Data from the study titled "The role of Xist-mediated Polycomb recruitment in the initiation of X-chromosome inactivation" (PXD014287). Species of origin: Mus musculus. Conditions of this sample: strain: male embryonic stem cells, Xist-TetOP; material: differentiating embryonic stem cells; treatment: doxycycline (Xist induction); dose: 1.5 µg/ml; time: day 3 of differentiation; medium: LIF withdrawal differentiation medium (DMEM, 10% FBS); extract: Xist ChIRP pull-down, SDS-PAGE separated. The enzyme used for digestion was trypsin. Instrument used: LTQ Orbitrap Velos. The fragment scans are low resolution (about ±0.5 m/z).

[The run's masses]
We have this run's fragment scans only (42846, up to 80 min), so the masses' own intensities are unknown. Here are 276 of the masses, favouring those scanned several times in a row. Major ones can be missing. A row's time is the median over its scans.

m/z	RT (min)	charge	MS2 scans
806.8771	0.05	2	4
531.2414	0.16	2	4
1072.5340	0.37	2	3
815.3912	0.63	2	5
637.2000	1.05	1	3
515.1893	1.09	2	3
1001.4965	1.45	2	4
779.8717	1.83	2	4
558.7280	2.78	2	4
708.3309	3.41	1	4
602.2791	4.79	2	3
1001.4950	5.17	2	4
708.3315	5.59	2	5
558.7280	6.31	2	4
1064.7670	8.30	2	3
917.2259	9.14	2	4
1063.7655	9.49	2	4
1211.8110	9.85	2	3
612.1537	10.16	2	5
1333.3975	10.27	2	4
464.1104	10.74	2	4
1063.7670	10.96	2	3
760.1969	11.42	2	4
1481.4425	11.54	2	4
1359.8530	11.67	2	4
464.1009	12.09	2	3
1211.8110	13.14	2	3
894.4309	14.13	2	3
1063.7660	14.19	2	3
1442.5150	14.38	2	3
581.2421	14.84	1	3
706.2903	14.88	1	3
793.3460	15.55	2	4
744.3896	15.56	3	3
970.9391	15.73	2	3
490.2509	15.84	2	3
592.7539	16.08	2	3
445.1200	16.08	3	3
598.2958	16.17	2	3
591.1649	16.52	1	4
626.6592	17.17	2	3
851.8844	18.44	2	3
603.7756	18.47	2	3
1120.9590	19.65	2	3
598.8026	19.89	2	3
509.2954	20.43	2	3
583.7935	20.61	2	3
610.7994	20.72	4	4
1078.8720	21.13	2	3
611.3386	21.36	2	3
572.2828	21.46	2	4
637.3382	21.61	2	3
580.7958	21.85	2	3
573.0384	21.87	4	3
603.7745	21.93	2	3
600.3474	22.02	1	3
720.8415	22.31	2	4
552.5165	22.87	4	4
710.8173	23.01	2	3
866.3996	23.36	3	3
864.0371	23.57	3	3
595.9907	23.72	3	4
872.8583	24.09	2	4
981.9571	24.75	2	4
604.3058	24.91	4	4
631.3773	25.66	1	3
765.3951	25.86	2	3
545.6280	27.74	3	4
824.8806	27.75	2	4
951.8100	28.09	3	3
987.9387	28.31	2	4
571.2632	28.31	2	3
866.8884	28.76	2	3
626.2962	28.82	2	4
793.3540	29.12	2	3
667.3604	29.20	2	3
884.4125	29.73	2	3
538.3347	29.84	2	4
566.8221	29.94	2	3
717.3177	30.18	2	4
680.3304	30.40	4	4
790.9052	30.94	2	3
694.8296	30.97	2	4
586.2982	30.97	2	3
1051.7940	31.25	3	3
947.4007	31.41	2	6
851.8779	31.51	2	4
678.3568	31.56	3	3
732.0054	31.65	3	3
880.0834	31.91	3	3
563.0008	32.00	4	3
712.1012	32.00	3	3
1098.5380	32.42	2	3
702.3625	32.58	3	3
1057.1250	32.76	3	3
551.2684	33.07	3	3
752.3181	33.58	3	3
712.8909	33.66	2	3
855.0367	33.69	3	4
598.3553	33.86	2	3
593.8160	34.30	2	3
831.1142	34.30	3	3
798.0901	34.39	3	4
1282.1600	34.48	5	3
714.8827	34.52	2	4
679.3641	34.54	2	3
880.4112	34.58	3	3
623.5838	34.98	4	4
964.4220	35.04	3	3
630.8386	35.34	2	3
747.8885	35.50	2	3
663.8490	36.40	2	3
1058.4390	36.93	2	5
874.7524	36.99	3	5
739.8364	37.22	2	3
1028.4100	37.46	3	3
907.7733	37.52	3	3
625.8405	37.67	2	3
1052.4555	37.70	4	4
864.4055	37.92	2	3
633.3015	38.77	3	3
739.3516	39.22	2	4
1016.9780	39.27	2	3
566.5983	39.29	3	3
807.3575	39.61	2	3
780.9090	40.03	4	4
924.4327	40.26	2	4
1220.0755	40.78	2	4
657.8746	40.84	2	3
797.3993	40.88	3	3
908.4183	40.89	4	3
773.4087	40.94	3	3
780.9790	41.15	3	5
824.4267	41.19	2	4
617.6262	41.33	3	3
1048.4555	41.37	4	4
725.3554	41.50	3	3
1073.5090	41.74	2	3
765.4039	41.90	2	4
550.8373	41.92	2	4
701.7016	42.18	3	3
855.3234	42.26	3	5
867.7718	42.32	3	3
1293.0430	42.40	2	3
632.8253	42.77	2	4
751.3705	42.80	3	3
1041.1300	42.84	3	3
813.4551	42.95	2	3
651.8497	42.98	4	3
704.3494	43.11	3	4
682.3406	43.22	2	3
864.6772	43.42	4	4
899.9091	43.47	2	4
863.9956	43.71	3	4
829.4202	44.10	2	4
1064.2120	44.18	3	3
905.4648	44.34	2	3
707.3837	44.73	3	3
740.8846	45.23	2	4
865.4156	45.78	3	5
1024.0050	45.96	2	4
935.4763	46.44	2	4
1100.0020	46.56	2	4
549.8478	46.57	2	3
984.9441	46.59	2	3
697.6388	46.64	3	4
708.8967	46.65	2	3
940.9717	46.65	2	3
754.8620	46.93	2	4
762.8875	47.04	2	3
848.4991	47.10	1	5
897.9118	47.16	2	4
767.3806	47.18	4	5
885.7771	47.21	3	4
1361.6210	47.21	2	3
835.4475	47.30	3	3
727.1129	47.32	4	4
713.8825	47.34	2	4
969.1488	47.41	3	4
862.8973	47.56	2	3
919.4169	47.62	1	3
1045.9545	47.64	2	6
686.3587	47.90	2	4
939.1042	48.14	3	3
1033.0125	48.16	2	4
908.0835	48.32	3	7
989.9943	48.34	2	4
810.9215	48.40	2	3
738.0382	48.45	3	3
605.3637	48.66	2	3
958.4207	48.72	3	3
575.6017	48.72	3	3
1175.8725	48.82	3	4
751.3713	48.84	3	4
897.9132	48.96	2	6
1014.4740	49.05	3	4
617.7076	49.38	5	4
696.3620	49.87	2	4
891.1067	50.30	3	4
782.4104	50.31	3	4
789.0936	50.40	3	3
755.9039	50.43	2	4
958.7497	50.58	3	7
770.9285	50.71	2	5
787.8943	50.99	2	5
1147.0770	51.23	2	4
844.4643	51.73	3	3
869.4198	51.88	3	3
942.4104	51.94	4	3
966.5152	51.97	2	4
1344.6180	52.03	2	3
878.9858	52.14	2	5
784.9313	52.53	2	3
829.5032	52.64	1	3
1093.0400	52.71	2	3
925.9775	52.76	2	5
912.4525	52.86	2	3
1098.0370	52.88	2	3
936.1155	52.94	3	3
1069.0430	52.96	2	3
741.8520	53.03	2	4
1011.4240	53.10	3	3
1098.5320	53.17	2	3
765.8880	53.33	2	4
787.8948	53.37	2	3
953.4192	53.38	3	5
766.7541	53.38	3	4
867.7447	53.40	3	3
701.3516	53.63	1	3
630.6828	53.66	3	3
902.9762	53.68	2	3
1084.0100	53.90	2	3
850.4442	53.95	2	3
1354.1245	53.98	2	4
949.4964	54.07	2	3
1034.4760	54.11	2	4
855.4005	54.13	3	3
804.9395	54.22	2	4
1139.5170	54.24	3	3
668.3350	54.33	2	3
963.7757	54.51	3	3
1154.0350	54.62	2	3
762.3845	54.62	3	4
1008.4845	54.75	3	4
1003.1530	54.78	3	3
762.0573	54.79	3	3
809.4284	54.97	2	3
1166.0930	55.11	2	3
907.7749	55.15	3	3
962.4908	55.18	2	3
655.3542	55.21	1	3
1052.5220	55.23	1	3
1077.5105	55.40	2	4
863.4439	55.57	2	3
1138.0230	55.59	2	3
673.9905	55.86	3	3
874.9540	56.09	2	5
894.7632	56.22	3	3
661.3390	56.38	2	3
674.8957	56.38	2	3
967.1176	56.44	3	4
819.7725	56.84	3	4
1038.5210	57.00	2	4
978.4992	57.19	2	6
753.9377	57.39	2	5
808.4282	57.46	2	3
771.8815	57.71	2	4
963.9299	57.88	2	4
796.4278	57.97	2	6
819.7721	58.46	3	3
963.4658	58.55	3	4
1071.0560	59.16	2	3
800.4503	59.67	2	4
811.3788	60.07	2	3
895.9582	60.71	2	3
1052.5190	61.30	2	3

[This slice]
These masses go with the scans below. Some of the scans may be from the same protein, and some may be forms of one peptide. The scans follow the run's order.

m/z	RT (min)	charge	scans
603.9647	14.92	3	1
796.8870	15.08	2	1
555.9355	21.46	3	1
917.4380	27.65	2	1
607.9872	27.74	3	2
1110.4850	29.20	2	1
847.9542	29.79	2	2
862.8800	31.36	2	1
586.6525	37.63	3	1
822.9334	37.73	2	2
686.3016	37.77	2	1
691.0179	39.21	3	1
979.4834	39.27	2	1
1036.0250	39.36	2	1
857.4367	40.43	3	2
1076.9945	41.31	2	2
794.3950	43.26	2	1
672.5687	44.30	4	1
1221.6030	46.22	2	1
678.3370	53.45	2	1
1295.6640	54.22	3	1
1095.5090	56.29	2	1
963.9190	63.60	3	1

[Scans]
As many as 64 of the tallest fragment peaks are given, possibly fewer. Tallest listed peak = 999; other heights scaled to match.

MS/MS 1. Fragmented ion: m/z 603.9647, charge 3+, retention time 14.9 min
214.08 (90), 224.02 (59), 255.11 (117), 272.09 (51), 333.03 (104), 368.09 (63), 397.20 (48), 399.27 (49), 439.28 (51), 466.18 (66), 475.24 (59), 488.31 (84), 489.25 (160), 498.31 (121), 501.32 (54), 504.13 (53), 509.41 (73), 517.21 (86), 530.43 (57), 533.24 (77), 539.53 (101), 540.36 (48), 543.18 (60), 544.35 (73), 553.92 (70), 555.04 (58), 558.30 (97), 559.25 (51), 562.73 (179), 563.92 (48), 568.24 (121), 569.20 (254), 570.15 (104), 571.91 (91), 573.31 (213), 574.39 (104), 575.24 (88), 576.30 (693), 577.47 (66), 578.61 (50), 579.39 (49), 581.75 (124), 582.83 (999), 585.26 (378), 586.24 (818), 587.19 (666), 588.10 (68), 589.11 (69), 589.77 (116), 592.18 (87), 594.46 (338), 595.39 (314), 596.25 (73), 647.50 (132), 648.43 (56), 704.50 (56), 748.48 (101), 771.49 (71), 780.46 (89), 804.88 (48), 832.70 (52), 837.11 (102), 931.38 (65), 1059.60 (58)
Match: HIEHM(+15.99)ESDELGLQKK
Probability: 0.90
Protein: E3 ubiquitin-protein ligase BRE1B (Rnf40, Q3U319)
Fragment matches: y5 573.31, y9^2+ 509.41, y11^2+ 647.50, y13^2+ 780.46, y14^2+ 837.11, y14^3+ 558.30, b4 517.21, b6^2+ 397.20, b9^2+ 562.73, b12^2+ 704.50, b8-18^2+ or a4 489.25, b8^2+ or y4-18 498.31, y5 iso1 574.39

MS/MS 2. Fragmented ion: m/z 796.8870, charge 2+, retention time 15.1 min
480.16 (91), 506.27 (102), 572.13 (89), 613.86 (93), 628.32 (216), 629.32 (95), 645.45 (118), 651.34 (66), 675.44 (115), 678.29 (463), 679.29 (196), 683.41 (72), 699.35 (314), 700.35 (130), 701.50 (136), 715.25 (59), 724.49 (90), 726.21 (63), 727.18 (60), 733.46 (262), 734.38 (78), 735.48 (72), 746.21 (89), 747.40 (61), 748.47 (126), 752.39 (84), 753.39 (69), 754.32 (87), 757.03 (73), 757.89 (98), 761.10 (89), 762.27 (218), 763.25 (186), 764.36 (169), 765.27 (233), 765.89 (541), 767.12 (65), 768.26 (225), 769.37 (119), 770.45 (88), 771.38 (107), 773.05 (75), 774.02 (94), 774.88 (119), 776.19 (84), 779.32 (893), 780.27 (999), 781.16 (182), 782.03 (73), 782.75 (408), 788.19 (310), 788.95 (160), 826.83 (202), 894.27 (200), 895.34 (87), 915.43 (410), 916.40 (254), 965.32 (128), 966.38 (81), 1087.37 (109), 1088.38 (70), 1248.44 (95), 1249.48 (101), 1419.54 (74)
Match: VYSRGDSEAPGEVAR
Probability: 0.99
Protein: E3 ubiquitin-protein ligase BRE1B (Rnf40, Q3U319)
Fragment matches: y6 628.32, y7 699.35, y9 915.43, y11 1087.37, b4 506.27, b6 678.29, b7 765.27, b8 894.27, b9 965.32, b12 1248.44, parent-18^2+ 788.19, y6 iso1 629.32, b6 iso1 679.29, y7 iso1 700.35, b8 iso1 895.34, y9 iso1 916.40, b9 iso1 966.38, y11 iso1 1088.38

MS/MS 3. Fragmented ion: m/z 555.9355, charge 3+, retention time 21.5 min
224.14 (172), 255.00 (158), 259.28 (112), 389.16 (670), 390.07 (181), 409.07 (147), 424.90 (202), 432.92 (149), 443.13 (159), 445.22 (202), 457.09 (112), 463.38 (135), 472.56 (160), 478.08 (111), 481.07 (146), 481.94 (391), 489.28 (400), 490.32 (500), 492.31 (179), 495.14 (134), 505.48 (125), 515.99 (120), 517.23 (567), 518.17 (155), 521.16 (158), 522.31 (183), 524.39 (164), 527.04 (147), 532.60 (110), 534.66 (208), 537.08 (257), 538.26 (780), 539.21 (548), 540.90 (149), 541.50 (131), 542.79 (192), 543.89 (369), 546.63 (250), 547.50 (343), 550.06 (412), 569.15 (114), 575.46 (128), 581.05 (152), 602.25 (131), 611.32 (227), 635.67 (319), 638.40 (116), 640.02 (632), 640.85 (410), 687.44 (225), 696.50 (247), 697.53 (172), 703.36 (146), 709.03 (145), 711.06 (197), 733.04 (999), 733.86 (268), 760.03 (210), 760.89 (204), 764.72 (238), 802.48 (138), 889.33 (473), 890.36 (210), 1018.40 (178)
Relative to scan 1, this peptide measures about 144.09 Da lighter. Recurring here: scan 1's b4. Shifted by that mass, divided by the ion's charge: that scan's b9^2+ to 490.32 (b8^2+ here), y11^2+ to 575.46 (y10^2+ here), y14^2+ to 764.72 (y13^2+ here).
Match: HIEHMESDELGLQK
Probability: 0.99
Protein: E3 ubiquitin-protein ligase BRE1B (Rnf40, Q3U319)
Fragment matches: y6 687.44, y7 802.48, y8 889.33, y9 1018.40, y10^2+ 575.46, y13^2+ 764.72, b4 517.23, b4^2+ 259.28, b6^2+ 389.16, b7^2+ 432.92, b8^2+ 490.32, b10^2+ 611.32, b11^2+ 640.02, b12^2+ 696.50, y4 or y8^2+ 445.22, parent-18^3+ 550.06, b4 iso1 518.17, y8 iso1 890.36

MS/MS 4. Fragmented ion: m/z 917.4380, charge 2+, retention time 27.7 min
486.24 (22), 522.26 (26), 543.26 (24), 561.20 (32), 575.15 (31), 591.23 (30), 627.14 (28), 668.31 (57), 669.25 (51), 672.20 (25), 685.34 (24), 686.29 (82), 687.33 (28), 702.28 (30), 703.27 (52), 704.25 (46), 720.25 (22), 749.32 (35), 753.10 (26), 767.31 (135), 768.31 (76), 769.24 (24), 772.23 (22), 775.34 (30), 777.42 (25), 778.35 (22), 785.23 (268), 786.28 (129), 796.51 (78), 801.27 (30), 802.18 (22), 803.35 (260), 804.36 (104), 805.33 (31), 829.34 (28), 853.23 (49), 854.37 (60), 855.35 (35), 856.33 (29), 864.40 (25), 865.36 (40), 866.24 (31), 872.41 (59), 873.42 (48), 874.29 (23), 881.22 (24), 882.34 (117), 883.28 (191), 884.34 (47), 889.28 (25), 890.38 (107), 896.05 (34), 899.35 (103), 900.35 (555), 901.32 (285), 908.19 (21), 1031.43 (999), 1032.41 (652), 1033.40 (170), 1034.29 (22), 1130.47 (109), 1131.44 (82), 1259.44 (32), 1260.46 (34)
Match: ELSSGTEVPGC(+71.04)QEGLTR
Probability: 0.99
Protein: E3 ubiquitin-protein ligase BRE1B (Rnf40, Q3U319)
Fragment matches: y6 703.27, y9 1031.43, y10 1130.47, b7 704.25, b8 803.35, b9 900.35, b11 1131.44, y6-18 685.34, b8-18 785.23, b9-18 882.34, a8 775.34, a9 872.41, y6-17 or b7-18 686.29, b8-18 iso1 786.28, b8 iso1 804.36, b9 iso1 901.32, y9 iso1 1032.41

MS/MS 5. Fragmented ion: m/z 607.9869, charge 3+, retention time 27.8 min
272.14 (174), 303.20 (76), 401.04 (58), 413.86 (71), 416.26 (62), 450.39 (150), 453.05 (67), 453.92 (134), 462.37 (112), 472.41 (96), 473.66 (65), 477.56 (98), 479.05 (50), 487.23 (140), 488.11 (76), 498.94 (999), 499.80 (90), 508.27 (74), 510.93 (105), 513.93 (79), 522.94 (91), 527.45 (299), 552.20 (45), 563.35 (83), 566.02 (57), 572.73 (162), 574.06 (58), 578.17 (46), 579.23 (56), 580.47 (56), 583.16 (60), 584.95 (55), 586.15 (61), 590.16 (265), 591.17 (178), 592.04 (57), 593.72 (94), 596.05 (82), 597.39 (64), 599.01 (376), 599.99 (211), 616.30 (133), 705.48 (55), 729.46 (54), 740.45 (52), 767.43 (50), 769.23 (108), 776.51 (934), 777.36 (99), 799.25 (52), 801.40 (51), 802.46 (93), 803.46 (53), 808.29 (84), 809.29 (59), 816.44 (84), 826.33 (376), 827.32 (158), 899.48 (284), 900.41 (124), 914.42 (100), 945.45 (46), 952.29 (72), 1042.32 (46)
Match: EREGPSLGPPPAASTLSR
Probability: 0.90
Protein: E3 ubiquitin-protein ligase BRE1B (Rnf40, Q3U319)
Fragment matches: y5 563.35, y7 705.48, y8 802.46, y9 899.48, y9^2+ 450.39, y10^2+ 498.94, y11^2+ 527.45, b8 826.33, b8^2+ 413.86, b9^2+ 462.37, b10^2+ 510.93, y6-18 616.30, b5-17 552.20, b8-18 808.29, b7 or y16^2+ 769.23, y8 iso1 803.46, b8 iso1 827.32, y9 iso1 900.41

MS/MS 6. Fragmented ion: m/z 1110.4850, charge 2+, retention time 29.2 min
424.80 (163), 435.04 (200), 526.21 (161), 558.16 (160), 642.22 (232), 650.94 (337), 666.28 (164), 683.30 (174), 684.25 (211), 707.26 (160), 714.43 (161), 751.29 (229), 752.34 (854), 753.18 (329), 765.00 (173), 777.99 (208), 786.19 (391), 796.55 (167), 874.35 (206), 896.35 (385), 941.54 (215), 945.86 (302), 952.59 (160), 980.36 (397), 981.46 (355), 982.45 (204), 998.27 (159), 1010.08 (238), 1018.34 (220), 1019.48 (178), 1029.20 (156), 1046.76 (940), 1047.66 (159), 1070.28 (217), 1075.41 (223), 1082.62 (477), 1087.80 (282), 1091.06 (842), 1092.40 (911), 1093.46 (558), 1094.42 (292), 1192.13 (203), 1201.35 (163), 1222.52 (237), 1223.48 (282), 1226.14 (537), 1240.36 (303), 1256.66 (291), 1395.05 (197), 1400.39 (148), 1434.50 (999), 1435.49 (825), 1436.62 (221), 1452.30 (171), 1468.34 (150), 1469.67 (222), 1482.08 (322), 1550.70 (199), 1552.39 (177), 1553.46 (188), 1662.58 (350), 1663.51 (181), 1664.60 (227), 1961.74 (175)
Match: AIEDEGGNPDEIEVTSEC(+71.04)NK
Probability: 0.99
Protein: Scaffold attachment factor B1 (Safb, D3YXK2)
Fragment matches: y3 435.04, y6 752.34, y8 980.36, y10 1222.52, y12 1434.50, y15 1662.58, y16^2+ 896.35, y18^2+ 1018.34, b5 558.16, b8 786.19, b10 998.27, b12 1240.36, y9-18 1075.41, b12-17 1223.48, y6 iso1 753.18, y12 iso1 1435.49, y15 iso1 1663.51

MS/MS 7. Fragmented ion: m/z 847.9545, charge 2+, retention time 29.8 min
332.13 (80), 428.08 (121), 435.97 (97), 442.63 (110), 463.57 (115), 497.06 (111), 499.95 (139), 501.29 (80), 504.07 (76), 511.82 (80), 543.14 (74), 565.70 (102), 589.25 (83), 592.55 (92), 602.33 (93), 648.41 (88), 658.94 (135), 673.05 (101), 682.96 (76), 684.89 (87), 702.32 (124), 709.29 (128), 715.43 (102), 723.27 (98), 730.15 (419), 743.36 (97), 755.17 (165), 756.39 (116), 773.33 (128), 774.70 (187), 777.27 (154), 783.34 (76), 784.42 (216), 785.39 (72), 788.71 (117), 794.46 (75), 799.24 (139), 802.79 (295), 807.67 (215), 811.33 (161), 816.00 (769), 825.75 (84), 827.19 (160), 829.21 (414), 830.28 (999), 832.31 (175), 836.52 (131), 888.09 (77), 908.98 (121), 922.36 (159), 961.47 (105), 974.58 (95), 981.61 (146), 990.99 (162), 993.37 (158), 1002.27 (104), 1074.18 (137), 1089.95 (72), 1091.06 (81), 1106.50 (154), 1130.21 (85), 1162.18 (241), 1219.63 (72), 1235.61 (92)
Match: KEM(+15.99)ALLAGATSATSSIK
Probability: 0.99
Protein: E3 ubiquitin-protein ligase BRE1B (Rnf40, Q3U319)
Fragment matches: y8 794.46, y10 922.36, y11 993.37, y12 1106.50, y13 1219.63, b5 589.25, b6 702.32, b7 773.33, b8 830.28, b10 1002.27, y8-17 777.27, b7-18 755.17

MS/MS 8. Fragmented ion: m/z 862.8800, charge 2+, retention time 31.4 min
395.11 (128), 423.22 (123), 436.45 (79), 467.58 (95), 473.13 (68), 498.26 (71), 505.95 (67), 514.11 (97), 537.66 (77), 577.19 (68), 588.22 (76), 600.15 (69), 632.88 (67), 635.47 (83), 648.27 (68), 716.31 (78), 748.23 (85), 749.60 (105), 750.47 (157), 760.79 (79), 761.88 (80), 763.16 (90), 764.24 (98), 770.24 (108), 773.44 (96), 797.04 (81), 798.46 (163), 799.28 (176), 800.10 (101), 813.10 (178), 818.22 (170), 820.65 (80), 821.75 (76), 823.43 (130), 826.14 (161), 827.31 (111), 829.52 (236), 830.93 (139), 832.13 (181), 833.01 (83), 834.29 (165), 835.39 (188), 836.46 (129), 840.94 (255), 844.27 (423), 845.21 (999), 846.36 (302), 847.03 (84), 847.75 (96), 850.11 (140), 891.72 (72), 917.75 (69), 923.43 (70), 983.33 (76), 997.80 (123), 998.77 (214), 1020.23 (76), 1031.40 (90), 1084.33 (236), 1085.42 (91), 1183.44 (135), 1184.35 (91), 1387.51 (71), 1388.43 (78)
Match: C(+71.04)YGFVTM(+15.99)STAEEATK
Probability: 0.90
Protein: Scaffold attachment factor B1 (Safb, D3YXK2)
Fragment matches: y5 577.19, y6 648.27, y9 983.33, y10 1084.33, y11 1183.44, y13 1387.51, b3 395.11, b12-18 1388.43, a4 514.11, y10 iso1 1085.42, y11 iso1 1184.35

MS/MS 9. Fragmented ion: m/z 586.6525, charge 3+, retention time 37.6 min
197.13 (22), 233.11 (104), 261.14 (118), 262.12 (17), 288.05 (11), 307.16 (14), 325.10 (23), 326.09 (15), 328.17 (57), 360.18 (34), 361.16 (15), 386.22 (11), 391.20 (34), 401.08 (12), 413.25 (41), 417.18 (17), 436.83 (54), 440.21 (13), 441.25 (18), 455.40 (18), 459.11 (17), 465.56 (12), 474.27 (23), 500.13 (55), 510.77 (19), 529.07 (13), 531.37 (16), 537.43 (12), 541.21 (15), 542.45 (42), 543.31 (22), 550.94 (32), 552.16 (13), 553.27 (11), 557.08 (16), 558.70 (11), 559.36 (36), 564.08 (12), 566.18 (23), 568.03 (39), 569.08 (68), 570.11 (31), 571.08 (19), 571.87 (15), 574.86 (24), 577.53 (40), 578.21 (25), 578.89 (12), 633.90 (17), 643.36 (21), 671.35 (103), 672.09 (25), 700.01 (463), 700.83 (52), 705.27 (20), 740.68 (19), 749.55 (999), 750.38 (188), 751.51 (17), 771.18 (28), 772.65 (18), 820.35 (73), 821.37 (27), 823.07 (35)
Match: IFVGGLSPDTPEEKIR
Probability: 0.99
Protein: Heterogeneous nuclear ribonucleoprotein D0 (Hnrnpd, Q60668)
Fragment matches: y12^2+ 671.35, y13^2+ 700.01, y14^2+ 749.55, y15^2+ 823.07, b2 261.14, b3 360.18, b5 474.27, a2 233.11

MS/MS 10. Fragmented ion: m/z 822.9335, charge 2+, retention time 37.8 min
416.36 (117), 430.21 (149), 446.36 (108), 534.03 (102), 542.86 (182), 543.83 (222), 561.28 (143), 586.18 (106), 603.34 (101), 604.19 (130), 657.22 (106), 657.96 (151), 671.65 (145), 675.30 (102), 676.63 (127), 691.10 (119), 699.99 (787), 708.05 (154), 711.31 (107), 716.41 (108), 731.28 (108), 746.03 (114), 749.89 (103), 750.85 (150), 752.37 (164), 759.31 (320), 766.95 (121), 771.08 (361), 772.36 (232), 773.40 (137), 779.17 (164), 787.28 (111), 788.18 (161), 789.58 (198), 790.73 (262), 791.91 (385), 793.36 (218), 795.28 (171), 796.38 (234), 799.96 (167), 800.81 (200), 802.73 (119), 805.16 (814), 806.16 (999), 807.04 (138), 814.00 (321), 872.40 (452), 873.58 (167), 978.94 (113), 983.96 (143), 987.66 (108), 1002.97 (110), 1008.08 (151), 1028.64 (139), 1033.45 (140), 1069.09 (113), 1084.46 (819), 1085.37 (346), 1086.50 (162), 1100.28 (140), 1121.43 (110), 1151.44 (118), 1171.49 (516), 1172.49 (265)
Match: FVGGLSPDTPEEKIR
Probability: 0.99
Protein: Heterogeneous nuclear ribonucleoprotein D0 (Hnrnpd, Q60668)
Fragment matches: y3 416.36, y6 771.08, y7 872.40, y9 1084.46, y9^2+ 542.86, y10 1171.49, y13^2+ 699.99, b6 561.28, b11 1100.28, parent-18^2+ 814.00, y7 iso1 873.58, y9 iso1 1085.37, y10 iso1 1172.49

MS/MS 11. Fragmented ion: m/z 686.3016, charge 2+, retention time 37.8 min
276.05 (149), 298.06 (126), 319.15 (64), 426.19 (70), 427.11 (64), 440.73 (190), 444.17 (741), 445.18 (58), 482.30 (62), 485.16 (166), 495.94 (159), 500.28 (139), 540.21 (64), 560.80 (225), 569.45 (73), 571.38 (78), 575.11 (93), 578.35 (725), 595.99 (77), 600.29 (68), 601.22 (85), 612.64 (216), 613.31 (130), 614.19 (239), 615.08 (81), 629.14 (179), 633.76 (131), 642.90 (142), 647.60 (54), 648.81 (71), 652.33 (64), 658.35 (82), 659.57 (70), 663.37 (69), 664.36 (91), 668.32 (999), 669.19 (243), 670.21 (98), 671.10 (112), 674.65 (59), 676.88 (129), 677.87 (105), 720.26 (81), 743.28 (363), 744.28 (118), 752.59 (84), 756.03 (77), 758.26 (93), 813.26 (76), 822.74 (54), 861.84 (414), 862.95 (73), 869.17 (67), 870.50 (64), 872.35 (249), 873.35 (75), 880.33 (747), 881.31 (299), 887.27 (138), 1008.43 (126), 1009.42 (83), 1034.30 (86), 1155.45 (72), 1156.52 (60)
Match: SEFQHEEFYR
Probability: 0.99
Protein: Heat shock protein 75 kDa, mitochondrial (Trap1, Q9CQN1)
Fragment matches: y3 485.16, y4 614.19, y5 743.28, y6 880.33, y6^2+ 440.73, y7 1008.43, y8 1155.45, y8^2+ 578.35, y9^2+ 642.90, b5 629.14, b6 758.26, b7 887.27, b7^2+ 444.17, b8 1034.30, a5 601.22, y4 iso1 615.08, y5 iso1 744.28, y6 iso1 881.31, y7 iso1 1009.42, y8 iso1 1156.52

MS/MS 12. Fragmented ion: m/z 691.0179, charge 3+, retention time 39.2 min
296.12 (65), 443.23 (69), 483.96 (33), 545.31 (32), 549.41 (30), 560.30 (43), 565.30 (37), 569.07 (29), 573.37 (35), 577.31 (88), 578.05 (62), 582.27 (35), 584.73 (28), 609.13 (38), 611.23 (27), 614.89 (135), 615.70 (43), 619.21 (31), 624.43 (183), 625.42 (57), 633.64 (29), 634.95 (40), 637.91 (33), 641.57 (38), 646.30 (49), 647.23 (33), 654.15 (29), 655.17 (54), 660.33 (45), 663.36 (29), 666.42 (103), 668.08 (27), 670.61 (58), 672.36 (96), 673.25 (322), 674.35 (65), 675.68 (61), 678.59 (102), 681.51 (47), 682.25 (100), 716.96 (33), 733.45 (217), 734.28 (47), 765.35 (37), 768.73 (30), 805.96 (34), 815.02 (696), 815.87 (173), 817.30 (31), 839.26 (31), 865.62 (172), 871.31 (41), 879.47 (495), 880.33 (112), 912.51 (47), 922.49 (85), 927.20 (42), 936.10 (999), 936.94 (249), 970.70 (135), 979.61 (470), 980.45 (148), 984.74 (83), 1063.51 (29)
Match: ISLEYSELQDKVTSTETK
Probability: 0.99
Protein: E3 ubiquitin-protein ligase BRE1B (Rnf40, Q3U319)
Fragment matches: y5 565.30, y6 666.42, y7 765.35, y13^2+ 733.45, y14^2+ 815.02, y15^2+ 879.47, y16^2+ 936.10, y16^3+ 624.43, y17^2+ 979.61, b4 443.23, b9 1063.51, b16^2+ 912.51, y17-18^2+ 970.70

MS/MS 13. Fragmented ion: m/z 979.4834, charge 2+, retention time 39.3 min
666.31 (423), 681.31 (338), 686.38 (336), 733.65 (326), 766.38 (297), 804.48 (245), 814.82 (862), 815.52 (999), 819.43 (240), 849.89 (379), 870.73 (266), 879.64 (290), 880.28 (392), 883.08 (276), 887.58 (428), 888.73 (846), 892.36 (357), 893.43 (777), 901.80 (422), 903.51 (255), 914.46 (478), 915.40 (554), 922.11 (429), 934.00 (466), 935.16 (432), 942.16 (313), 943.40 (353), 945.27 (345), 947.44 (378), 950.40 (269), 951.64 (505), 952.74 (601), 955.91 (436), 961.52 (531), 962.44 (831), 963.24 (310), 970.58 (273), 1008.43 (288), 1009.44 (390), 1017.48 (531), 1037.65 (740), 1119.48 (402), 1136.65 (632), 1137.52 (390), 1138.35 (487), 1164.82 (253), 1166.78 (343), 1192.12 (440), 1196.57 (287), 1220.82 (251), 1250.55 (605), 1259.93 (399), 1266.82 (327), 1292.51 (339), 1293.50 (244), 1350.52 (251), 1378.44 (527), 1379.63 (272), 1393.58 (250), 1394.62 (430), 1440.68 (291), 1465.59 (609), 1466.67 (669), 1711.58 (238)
Compared with scan 12, this peptide measures about 113.08 Da lighter. Shared peaks include that scan's y6, y14^2+ and y15^2+. Shifted by that mass: that scan's b9 to 950.40 (b8 here).
Match: SLEYSELQDKVTSTETK
Probability: 0.99
Protein: E3 ubiquitin-protein ligase BRE1B (Rnf40, Q3U319)
Fragment matches: y6 666.31, y8 893.43, y9 1008.43, y10 1136.65, y12 1378.44, y13 1465.59, y14^2+ 814.82, y15^2+ 879.64, b8 950.40, b11 1292.51, b12 1393.58, b7-18 804.48, parent-18^2+ 970.58, y10 iso1 1137.52, b11 iso1 1293.50, y12 iso1 1379.63, y13 iso1 1466.67

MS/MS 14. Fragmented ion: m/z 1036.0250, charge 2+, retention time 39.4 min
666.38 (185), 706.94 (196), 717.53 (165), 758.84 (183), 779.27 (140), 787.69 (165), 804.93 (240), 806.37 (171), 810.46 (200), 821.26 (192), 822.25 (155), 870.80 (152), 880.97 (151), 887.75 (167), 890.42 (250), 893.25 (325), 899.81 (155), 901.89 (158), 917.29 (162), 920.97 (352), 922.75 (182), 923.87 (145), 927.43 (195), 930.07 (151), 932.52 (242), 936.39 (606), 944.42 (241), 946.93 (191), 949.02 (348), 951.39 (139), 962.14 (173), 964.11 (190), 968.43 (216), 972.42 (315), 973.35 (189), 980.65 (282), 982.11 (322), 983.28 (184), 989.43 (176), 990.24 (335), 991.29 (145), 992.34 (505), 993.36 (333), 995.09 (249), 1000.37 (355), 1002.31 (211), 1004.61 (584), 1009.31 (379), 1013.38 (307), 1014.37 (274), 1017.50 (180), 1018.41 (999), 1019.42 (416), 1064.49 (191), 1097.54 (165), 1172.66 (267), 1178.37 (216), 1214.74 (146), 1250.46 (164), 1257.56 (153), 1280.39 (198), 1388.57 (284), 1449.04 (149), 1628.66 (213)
Relative to scan 13, the neutral mass is about 113.08 Da heavier. Shared peaks include scan 13's y6 and y8. Shifted by that mass, divided by the ion's charge: scan 13's y15^2+ to 936.39 (y16^2+ here).
Match: ISLEYSELQDKVTSTETK
Probability: 0.90
Protein: E3 ubiquitin-protein ligase BRE1B (Rnf40, Q3U319)
Fragment matches: y6 666.38, y8 893.25, y14 1628.66, y16^2+ 936.39, b10 1178.37

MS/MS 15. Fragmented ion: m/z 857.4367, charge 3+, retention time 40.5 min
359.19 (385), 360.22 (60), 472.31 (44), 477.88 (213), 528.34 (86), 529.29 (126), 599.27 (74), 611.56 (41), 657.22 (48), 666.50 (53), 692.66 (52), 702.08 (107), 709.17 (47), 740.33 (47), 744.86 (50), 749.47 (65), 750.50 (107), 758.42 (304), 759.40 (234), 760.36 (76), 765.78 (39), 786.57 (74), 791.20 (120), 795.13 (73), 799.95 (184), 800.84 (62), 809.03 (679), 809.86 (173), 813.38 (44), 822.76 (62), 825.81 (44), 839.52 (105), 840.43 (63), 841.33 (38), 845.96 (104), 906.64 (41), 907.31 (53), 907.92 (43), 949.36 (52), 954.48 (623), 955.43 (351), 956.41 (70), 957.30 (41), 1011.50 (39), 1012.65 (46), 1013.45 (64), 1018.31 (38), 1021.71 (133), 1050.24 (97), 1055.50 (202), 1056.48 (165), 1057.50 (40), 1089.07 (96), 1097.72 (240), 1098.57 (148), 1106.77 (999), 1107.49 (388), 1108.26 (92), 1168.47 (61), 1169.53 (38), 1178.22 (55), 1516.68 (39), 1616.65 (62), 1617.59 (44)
Match: KEELVSSEDDAQALTPVTQGLPSR
Probability: 0.90
Protein: E3 ubiquitin-protein ligase BRE1B (Rnf40, Q3U319)
Fragment matches: y3 359.19, y4 472.31, y5 529.29, y7 758.42, y9 954.48, y9^2+ 477.88, y10 1055.50, y10^2+ 528.34, b5 599.27, b12^2+ 666.50, b13^2+ 702.08, b15 1616.65, b15^2+ 809.03, b19^2+ 1021.71, b20^2+ 1050.24, b21^2+ 1106.77, y7-18 740.33, y8-18 839.52, b14-18^2+ 749.47, b15-18^2+ 799.95, b19-18^2+ 1012.65, b21-18^2+ 1097.72, y3 iso1 360.22, y9 iso1 955.43, y10 iso1 1056.48, b15 iso1 1617.59

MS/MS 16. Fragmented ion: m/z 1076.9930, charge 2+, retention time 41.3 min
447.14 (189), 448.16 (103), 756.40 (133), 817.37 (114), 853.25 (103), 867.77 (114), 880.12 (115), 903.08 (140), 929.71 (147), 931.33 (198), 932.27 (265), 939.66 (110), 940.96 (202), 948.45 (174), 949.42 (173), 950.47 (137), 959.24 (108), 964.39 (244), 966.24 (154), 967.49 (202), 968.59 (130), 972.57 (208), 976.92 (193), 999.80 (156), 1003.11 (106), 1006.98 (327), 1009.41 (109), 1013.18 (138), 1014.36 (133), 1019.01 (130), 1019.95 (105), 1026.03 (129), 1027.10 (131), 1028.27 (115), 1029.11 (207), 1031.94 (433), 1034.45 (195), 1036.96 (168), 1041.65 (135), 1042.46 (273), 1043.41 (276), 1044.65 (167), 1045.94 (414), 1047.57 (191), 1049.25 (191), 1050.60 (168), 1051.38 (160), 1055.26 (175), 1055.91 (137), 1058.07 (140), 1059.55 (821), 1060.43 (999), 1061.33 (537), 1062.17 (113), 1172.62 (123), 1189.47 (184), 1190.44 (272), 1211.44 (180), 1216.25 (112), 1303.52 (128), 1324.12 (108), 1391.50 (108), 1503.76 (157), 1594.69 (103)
Match: FEM(+15.99)LNAELEENQELANSR
Probability: 0.90
Protein: E3 ubiquitin-protein ligase BRE1B (Rnf40, Q3U319)
Fragment matches: y4 447.14, y7 817.37, y8 931.33, y9 1060.43, y10 1189.47, b8 964.39, y9-18 1042.46, y9-17 1043.41, y9 iso1 1061.33

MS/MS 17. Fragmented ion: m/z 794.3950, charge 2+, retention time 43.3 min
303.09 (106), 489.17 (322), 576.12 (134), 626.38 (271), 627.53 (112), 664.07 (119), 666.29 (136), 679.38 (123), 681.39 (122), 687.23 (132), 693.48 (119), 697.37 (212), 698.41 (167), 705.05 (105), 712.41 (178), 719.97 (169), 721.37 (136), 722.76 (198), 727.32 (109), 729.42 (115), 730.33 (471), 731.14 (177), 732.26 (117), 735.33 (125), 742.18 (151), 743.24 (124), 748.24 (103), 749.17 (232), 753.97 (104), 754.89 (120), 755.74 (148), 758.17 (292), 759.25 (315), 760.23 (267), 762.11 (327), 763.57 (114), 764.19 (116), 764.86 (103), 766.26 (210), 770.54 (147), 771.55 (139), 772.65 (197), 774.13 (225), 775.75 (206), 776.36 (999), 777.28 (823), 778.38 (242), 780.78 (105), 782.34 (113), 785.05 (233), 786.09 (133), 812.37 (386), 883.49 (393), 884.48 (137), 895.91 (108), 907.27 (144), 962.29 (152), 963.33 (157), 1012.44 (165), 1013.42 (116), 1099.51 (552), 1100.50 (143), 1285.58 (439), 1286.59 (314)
Match: C(+71.04)QWSEADAPLAVVK
Probability: 0.99
Protein: Scaffold attachment factor B1 (Safb, D3YXK2) (or a close relative)
Fragment matches: y6 626.38, y7 697.37, y8 812.37, y9 883.49, y10 1012.44, y11 1099.51, y12 1285.58, b2 303.09, b3 489.17, b4 576.12, b6 776.36, b8 962.29, b5-18 687.23, b6-18 758.17, b6-17 759.25, a6 748.24, y6 iso1 627.53, y9 iso1 884.48, y10 iso1 1013.42, y11 iso1 1100.50, y12 iso1 1286.59

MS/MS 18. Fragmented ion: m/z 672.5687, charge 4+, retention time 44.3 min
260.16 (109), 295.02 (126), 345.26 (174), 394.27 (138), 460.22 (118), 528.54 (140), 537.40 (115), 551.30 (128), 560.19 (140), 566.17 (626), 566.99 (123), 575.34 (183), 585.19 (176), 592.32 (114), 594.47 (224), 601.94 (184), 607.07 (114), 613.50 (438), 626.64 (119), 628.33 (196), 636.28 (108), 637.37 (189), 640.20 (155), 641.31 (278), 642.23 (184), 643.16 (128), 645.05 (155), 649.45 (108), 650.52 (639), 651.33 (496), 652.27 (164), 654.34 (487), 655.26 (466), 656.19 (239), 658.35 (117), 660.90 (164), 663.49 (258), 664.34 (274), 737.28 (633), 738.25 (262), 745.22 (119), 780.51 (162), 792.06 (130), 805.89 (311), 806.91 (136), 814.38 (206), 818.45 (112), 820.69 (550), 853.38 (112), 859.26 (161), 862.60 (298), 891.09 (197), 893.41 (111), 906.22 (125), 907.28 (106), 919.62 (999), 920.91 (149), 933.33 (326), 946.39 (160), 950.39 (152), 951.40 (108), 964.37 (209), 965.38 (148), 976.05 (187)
Match: IDASKNEEDEGKM(+15.99)FIGGLSWDTTK
Probability: 0.99
Protein: a variant or close relative of Heterogeneous nuclear ribonucleoprotein D0 (Hnrnpd, Q60668)
Fragment matches: y6 737.28, y9 964.37, y22^3+ 820.69, b10^2+ 566.17, b14^2+ 805.89, b15^2+ 862.60, b16^2+ 891.09, b17^2+ 919.62, b17^3+ 613.50, b18^2+ 976.05, y9-18 946.39, y6 iso1 738.25

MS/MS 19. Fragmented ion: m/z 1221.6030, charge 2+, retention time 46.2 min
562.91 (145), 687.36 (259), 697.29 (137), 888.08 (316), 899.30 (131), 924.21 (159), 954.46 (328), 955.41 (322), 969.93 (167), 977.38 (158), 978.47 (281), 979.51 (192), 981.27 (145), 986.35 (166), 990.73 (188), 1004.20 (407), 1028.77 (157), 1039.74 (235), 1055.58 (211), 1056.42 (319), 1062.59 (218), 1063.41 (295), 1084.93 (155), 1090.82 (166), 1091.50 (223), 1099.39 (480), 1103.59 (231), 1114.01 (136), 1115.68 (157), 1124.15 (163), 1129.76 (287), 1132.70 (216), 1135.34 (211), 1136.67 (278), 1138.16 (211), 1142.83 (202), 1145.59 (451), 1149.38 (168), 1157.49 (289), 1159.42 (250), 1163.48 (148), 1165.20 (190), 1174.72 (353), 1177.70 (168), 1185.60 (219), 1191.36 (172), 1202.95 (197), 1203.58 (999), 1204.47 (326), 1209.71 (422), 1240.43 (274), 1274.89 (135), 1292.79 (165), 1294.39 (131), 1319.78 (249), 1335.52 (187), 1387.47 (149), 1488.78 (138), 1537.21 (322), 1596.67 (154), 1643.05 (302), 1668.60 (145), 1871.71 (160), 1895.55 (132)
Relative to scan 15, this peptide measures about 128.10 Da lighter. Recurring here: that scan's y9 and y10. Moved by the same mass: scan 15's b15 to 1488.78 (b14 here).
Match: EELVSSEDDAQALTPVTQGLPSR
Probability: 0.90
Protein: E3 ubiquitin-protein ligase BRE1B (Rnf40, Q3U319)
Fragment matches: y9 954.46, y10 1055.58, y16 1668.60, y17^2+ 899.30, b9 1004.20, b11 1203.58, b13 1387.47, b14 1488.78, b9-18 986.35, b11 iso1 1204.47

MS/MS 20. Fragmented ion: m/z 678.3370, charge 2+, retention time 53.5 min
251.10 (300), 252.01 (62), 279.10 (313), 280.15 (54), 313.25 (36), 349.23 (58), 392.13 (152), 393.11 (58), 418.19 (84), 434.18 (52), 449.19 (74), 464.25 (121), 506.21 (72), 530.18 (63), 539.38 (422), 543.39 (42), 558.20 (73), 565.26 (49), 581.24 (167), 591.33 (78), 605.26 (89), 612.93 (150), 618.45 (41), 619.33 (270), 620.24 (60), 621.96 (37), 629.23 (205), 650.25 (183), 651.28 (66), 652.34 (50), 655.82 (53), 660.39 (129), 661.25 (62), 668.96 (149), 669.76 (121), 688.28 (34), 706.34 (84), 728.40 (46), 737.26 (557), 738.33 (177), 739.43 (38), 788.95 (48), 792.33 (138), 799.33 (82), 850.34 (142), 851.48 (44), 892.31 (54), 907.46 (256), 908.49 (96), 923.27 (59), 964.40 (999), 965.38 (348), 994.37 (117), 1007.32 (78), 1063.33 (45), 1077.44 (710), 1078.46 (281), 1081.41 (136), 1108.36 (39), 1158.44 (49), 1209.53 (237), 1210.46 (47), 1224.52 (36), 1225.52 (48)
Match: MFIGGLSWDTTK
Probability: 0.99
Protein: Heterogeneous nuclear ribonucleoprotein D0 (Hnrnpd, Q60668)
Fragment matches: y3 349.23, y4 464.25, y5 650.25, y6 737.26, y7 850.34, y8 907.46, y9 964.40, y10 1077.44, y10^2+ 539.38, y11 1224.52, y11^2+ 612.93, b2 279.10, b3 392.13, b4 449.19, b5 506.21, b6 619.33, b7 706.34, b8 892.31, b9 1007.32, b10 1108.36, b11 1209.53, b7-18 688.28, a2 251.10, a6 591.33, b6 iso1 620.24, y5 iso1 651.28, y6 iso1 738.33, y7 iso1 851.48, y8 iso1 908.49, y9 iso1 965.38, y10 iso1 1078.46, b11 iso1 1210.46

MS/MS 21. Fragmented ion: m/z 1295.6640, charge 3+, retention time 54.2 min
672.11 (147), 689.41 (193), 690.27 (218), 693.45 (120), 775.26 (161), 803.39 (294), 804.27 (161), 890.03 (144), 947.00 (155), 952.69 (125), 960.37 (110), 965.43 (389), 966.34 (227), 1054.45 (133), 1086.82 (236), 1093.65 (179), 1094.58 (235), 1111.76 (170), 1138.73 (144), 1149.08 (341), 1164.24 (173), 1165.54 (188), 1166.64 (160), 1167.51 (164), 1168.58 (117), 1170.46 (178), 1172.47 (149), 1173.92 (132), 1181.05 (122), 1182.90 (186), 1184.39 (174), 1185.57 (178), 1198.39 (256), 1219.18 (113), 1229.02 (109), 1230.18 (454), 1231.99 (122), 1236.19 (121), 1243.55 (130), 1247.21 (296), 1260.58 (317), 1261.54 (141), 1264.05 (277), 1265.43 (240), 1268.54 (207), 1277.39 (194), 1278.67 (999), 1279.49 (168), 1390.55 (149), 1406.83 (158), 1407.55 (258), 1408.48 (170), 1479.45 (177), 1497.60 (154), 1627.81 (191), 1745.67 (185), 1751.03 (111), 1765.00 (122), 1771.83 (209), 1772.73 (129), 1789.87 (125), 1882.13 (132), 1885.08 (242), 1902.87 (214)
Match: SKSIC(+71.04)VDQNKPLFITAGLDSLC(+71.04)QIGSPPVPDSDIGK
Probability: 0.60
Fragment matches: y11 1111.76, b6 689.41, b35^3+ 1247.21, y11-17 1094.58, b14-17 1627.81

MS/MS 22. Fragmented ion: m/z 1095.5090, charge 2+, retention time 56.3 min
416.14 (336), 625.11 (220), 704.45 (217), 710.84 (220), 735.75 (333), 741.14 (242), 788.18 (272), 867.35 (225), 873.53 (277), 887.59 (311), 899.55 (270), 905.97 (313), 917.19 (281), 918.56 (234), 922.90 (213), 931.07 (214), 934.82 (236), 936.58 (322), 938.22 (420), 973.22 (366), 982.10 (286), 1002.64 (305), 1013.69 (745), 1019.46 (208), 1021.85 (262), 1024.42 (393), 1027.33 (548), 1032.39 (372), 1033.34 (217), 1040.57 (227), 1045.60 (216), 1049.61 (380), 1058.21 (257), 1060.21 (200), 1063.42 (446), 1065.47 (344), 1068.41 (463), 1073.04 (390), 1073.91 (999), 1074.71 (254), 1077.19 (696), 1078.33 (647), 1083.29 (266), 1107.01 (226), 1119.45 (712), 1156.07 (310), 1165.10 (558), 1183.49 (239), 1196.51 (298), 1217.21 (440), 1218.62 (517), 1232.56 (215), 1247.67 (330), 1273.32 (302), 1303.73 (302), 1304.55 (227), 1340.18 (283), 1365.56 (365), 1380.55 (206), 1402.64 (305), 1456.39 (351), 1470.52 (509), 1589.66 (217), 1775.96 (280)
Match: M(+15.99)SSFGDFVALSDIC(+71.04)DVPTAK
Probability: 0.90
Protein: Bifunctional purine biosynthesis protein ATIC (Atic, Q9CWJ9)
Fragment matches: y4 416.14, y8 917.19, y9 1032.39, y10 1119.45, y11 1232.56, y12 1303.73, y13 1402.64, y17^2+ 934.82, y19^2+ 1021.85, b7 788.18, b12 1273.32, y9 iso1 1033.34, y12 iso1 1304.55

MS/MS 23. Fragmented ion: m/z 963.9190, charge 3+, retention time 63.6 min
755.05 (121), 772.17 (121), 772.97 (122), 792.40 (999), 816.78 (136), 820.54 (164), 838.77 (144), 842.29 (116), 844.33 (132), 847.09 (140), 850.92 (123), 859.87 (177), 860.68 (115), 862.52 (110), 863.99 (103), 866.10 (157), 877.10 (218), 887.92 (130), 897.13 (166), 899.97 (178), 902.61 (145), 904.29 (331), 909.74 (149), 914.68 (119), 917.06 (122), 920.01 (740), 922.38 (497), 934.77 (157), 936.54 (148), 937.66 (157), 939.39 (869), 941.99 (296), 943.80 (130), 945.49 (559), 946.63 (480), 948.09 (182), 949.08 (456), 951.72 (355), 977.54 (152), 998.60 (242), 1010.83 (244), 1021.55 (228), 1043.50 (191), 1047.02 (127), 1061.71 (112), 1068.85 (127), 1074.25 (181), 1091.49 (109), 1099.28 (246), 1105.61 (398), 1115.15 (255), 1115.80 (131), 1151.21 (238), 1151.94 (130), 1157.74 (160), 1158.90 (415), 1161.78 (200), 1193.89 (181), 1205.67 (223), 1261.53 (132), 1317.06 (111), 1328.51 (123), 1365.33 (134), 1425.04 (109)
Match: none found

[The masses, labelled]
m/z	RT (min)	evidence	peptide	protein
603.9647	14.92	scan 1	HIEHM(+15.99)ESDELGLQKK	Rnf40
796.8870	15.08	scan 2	VYSRGDSEAPGEVAR	Rnf40
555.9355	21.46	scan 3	HIEHMESDELGLQK	Rnf40
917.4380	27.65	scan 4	ELSSGTEVPGC(+71.04)QEGLTR	Rnf40
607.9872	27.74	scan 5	EREGPSLGPPPAASTLSR	Rnf40
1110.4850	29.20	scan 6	AIEDEGGNPDEIEVTSEC(+71.04)NK	Safb
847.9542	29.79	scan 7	KEM(+15.99)ALLAGATSATSSIK	Rnf40
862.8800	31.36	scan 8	C(+71.04)YGFVTM(+15.99)STAEEATK	Safb
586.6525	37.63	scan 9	IFVGGLSPDTPEEKIR	Hnrnpd
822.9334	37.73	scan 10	FVGGLSPDTPEEKIR	Hnrnpd
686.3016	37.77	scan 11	SEFQHEEFYR	Trap1
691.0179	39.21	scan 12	ISLEYSELQDKVTSTETK	Rnf40
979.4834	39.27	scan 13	SLEYSELQDKVTSTETK	Rnf40
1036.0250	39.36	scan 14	ISLEYSELQDKVTSTETK	Rnf40
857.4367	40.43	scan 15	KEELVSSEDDAQALTPVTQGLPSR	Rnf40
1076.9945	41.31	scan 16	FEM(+15.99)LNAELEENQELANSR	Rnf40
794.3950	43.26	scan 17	C(+71.04)QWSEADAPLAVVK	Safb (or a close relative)
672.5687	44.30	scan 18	IDASKNEEDEGKM(+15.99)FIGGLSWDTTK	a variant or close relative of Hnrnpd
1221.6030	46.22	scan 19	EELVSSEDDAQALTPVTQGLPSR	Rnf40
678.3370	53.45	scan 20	MFIGGLSWDTTK	Hnrnpd
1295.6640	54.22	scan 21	SKSIC(+71.04)VDQNKPLFITAGLDSLC(+71.04)QIGSPPVPDSDIGK (uncertain)	-
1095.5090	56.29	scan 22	M(+15.99)SSFGDFVALSDIC(+71.04)DVPTAK	Atic
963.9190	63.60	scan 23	unlabelled	-

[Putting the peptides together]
- Scans 1, 2, 3, 4, 5, 7, 12, 13, 14, 15, 16 and 19: 11 peptides of E3 ubiquitin-protein ligase BRE1B (Rnf40, Q3U319). These scans cover residues 117-133, 213-227, 254-271, 332-349, 426-440, 562-602 and 616-633 of its 1001 residues.
- Scans 6, 8 and 17: 3 peptides of Scaffold attachment factor B1 (Safb, D3YXK2). These scans cover residues 64-83, 303-316 and 470-484 of its 937 residues. 1 of the peptides could also come from a close relative.
- Scans 9, 10, 18 and 20: 4 peptides of Heterogeneous nuclear ribonucleoprotein D0 (Hnrnpd, Q60668) or of its close relatives.